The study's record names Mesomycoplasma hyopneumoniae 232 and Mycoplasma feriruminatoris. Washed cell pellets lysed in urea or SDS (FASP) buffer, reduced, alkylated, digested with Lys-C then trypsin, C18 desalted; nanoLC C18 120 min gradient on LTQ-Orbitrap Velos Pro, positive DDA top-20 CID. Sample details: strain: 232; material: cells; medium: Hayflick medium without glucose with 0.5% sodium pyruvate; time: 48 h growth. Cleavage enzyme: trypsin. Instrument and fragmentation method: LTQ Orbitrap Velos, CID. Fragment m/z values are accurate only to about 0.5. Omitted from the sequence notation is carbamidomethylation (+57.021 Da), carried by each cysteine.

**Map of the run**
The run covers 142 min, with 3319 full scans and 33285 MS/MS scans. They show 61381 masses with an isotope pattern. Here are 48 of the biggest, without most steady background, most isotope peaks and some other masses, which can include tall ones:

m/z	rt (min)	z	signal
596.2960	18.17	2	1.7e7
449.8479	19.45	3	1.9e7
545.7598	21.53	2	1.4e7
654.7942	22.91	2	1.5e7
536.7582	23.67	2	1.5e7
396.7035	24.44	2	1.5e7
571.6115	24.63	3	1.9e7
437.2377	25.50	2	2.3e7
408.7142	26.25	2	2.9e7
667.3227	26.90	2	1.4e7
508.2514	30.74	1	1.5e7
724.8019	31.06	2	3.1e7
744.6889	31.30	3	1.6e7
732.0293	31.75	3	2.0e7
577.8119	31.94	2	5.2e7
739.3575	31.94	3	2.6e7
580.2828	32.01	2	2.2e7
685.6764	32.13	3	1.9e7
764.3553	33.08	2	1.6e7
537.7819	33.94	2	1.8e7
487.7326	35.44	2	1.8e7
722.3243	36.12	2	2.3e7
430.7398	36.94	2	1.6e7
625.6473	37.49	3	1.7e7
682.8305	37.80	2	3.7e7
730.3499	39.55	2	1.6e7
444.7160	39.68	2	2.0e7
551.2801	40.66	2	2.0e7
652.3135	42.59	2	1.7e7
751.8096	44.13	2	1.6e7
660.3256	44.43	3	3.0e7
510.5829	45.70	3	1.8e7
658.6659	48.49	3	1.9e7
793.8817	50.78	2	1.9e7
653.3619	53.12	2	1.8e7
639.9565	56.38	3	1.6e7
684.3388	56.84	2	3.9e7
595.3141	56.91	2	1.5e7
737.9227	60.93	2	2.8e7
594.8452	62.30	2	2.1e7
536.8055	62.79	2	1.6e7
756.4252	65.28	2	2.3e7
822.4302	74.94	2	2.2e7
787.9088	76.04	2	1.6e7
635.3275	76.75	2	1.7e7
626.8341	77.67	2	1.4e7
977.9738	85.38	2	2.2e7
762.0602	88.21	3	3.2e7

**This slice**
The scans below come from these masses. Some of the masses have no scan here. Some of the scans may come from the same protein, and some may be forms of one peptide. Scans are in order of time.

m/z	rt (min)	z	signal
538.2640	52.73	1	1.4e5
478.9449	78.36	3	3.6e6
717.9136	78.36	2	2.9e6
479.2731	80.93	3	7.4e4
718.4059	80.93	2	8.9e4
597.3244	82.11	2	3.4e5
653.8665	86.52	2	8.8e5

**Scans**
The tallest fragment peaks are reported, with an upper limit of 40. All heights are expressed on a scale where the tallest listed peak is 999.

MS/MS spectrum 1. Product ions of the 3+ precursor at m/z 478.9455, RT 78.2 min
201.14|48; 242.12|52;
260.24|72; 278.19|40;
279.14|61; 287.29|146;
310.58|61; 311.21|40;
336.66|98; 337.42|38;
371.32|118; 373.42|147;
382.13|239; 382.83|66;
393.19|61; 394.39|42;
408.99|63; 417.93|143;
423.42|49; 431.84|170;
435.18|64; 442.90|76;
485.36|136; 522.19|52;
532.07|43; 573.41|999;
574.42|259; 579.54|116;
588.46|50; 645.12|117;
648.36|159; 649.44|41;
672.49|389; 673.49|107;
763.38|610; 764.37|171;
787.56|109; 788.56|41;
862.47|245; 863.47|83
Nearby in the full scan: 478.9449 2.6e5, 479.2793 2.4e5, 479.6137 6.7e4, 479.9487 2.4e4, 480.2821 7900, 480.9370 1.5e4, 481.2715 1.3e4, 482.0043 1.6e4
Proposed peptides: {"KLENYDVISLIK": "99%"}
Protein: Adenine phosphoribosyltransferase (apt, Q601D6, Mesomycoplasma hyopneumoniae)
Fragment matches: y5 at 573.41, b6 at 763.38, y6 at 672.49, y5 isotope at 574.42, b7 at 862.47, b6^2 at 382.13, b6 isotope at 764.37, b7^2 at 431.84, b5 at 648.36, y3 or b6-18^2 at 373.42, y5^2 at 287.29, b4 at 485.36, b3 at 371.32, b11^2 or y11-18^2 at 645.12, b10-18^2 at 579.54, y7 at 787.56, y6 isotope at 673.49, y6^2 at 336.66, b7 isotope at 863.47, y2 at 260.24, b9^2 at 532.07, b5 isotope at 649.44, y7 isotope at 788.56

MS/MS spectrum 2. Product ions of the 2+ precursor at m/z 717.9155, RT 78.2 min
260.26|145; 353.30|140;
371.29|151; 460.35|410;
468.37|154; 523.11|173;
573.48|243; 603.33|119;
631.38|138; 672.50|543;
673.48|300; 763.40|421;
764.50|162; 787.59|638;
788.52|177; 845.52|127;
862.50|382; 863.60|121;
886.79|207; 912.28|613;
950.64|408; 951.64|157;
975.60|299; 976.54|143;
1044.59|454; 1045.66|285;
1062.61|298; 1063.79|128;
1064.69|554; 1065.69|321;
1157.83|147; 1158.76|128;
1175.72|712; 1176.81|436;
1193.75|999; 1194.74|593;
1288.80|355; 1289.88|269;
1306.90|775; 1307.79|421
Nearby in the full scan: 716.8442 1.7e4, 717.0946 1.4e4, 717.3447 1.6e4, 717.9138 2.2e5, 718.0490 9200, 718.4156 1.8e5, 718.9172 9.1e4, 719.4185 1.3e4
Same neutral mass as scan 1, in a different charge state and at about the same time. The peaks in common include scan 1's b3, b6, b7, y2, y5, y6 and y7.
Proposed peptides: {"KLENYDVISLIK": "99%"}
Protein: Adenine phosphoribosyltransferase (apt, Q601D6, Mesomycoplasma hyopneumoniae)
Fragment matches: y10 at 1193.75, y11 at 1306.90, b10 at 1175.72, y7 at 787.59, y10 isotope at 1194.74, y9 at 1064.69, y6 at 672.50, b9-18 at 1044.59, b10 isotope at 1176.81, y11 isotope at 1307.79, b6 at 763.40, y4 at 460.35, y8 at 950.64, b7 at 862.50, b11 at 1288.80, y9 isotope at 1065.69, y6 isotope at 673.48, b8 at 975.60, b9 at 1062.61, b9-18 isotope at 1045.66, b11 isotope at 1289.88, y5 at 573.48, y7 isotope at 788.52, b6 isotope at 764.50, y8 isotope at 951.64, b4-17 at 468.37, b3 at 371.29, b10-18 at 1157.83, y2 at 260.26, b8 isotope at 976.54, b3-18 at 353.30, b5-17 at 631.38, b9 isotope at 1063.79, b10-18 isotope at 1158.76, b7-17 at 845.52, b7 isotope at 863.60

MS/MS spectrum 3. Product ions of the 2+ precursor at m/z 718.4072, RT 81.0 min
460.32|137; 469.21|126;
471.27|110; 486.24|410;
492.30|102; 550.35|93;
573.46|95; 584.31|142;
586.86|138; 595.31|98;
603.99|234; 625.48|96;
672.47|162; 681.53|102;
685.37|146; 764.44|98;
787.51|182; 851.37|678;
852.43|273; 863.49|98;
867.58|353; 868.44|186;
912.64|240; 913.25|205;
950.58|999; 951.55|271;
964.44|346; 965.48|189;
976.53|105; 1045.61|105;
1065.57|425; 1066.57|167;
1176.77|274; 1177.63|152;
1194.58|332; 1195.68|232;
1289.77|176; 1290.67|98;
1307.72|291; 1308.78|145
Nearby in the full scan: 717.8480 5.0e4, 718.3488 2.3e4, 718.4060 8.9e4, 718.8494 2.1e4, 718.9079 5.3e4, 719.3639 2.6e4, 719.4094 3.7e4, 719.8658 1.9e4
Compared with scan 2, this peptide measures about 0.98 Da heavier. Shared peaks include that scan's y4, y5, y6, y7 and y8.
Proposed peptides: {"KLEN[Deamidated]YDVISLIK": "99%"}
Protein: Adenine phosphoribosyltransferase (apt, Q601D6, Mesomycoplasma hyopneumoniae)
Fragment matches: y8 at 950.58, y9 at 1065.57, b4 at 486.24, y10 at 1194.58, y11 at 1307.72, y8 isotope at 951.55, y10 isotope at 1195.68, y7 at 787.51, b11 at 1289.77, y9 isotope at 1066.57, y6 at 672.47, y11 isotope at 1308.78, y4 at 460.32, b4-17 at 469.21, b8 at 976.53, b9-18 at 1045.61, b6 at 764.44, b7 at 863.49, y5 at 573.46

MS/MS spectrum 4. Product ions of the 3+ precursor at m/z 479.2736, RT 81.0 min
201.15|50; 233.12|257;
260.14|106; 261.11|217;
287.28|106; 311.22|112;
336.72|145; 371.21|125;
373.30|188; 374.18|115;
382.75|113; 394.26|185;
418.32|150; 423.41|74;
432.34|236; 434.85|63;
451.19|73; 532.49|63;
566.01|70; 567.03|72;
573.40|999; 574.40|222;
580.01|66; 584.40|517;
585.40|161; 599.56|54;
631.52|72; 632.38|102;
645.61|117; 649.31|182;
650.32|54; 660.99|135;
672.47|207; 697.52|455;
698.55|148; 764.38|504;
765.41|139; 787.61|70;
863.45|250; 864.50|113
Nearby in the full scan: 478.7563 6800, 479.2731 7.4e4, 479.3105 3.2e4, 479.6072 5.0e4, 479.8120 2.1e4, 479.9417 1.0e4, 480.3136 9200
Same neutral mass as scan 3, in a different charge state and at about the same time. Recurring here: scan 3's b6, b7, y5, y6 and y7.
Proposed peptides: {"KLEN[Deamidated]YDVISLIK": "95%"}
Protein: Adenine phosphoribosyltransferase (apt, Q601D6, Mesomycoplasma hyopneumoniae)
Fragment matches: y5 at 573.40, b6 at 764.38, b7 at 863.45, b7^2 at 432.34, y5 isotope at 574.40, y6 at 672.47, y3 at 373.30, y7^2 at 394.26, b5 at 649.31, y6^2 at 336.72, b6 isotope at 765.41, b3 at 371.21, b11^2 or y11-18^2 at 645.61, b7 isotope at 864.50, b6^2 at 382.75, y2 at 260.14, y5^2 at 287.28, b5-17 at 632.38, b7-18^2 at 423.41, y7 at 787.61, b10-18^2 at 580.01, b9^2 at 532.49, b5 isotope at 650.32

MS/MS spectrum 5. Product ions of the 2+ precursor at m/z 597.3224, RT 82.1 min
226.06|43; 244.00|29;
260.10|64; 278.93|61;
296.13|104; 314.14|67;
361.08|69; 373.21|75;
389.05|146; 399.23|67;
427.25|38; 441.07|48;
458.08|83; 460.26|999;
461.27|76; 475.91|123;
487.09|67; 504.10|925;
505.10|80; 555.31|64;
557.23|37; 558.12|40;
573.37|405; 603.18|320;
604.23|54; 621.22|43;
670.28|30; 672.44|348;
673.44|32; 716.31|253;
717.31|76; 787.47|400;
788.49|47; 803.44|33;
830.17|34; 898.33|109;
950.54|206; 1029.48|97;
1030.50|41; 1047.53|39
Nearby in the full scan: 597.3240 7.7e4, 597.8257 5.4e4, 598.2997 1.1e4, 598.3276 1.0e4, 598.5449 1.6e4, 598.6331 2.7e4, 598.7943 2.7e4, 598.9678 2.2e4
Against scan 1, this peptide measures about 241.18 Da lighter. The peaks in common include scan 1's y2, y5, y6 and y7. Moved by the same mass: scan 1's b4 to 244.00 (b2 here), b7 to 621.22 (b5 here).
Proposed peptides: {"ENYDVISLIK": "99%"}
Protein: Adenine phosphoribosyltransferase (apt, Q601D6, Mesomycoplasma hyopneumoniae)
Fragment matches: y4 at 460.26, b4-18 at 504.10, y5 at 573.37, y7 at 787.47, y6 at 672.44, b5-18 at 603.18, b6-18 at 716.31, y8 at 950.54, b3-18 at 389.05, y8^2 at 475.91, b9-18 at 1029.48, y4 isotope at 461.27, y3 at 373.21, y2 at 260.10, y5-18 at 555.31, y7 isotope at 788.49, b5 at 621.22, b2-18 at 226.06, b7-18 at 803.44, y6 isotope at 673.44, b2 at 244.00

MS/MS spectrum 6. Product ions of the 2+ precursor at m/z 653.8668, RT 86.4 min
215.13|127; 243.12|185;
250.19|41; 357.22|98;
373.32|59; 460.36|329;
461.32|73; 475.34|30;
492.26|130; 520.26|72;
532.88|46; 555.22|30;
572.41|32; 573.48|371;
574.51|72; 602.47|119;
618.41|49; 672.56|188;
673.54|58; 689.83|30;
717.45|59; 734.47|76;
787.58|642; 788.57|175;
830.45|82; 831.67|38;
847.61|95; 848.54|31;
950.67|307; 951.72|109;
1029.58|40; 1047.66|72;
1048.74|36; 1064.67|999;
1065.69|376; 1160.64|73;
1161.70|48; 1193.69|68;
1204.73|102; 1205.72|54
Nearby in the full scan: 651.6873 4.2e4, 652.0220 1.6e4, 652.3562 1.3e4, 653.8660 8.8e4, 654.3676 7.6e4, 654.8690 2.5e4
Against scan 5, this peptide measures about 113.09 Da heavier. Recurring here: scan 5's y3, y4, y5, y6, y7 and y8. Moved by the same mass, divided by the ion's charge: scan 5's b2 to 357.22 (b3 here), b5 to 734.47 (b6 here), y8^2 to 532.88 (y9^2 here).
Proposed peptides: {"LENYDVISLIK": "99%"}
Protein: Adenine phosphoribosyltransferase (apt, Q601D6, Mesomycoplasma hyopneumoniae)
Fragment matches: y9 at 1064.67, y7 at 787.58, y9 isotope at 1065.69, y5 at 573.48, y4 at 460.36, y8 at 950.67, y6 at 672.56, b2 at 243.12, y7 isotope at 788.57, a4 at 492.26, a2 at 215.13, y8 isotope at 951.72, b3 at 357.22, b7 at 847.61, b7-17 at 830.45, b6 at 734.47, y4 isotope at 461.32, b10 at 1160.64, y5 isotope at 574.51, b4 at 520.26, y10 at 1193.69, y3 at 373.32, b6-17 at 717.45, y6 isotope at 673.54, b5-17 at 618.41, b10 isotope at 1161.70, y9^2 at 532.88, b9-18 at 1029.58, b7 isotope at 848.54

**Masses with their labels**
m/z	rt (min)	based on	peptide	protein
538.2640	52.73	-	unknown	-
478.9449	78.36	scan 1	KLENYDVISLIK	apt
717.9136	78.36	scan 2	KLENYDVISLIK	apt
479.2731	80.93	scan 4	KLEN[Deamidated]YDVISLIK	apt
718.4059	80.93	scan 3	KLEN[Deamidated]YDVISLIK	apt
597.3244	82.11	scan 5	ENYDVISLIK	apt
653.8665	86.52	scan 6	LENYDVISLIK	apt

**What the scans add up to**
- Scans 1, 2, 3, 4, 5 and 6: 3 peptides of Adenine phosphoribosyltransferase (apt, Q601D6, Mesomycoplasma hyopneumoniae). These scans cover residues 158-169 of its 171 residues.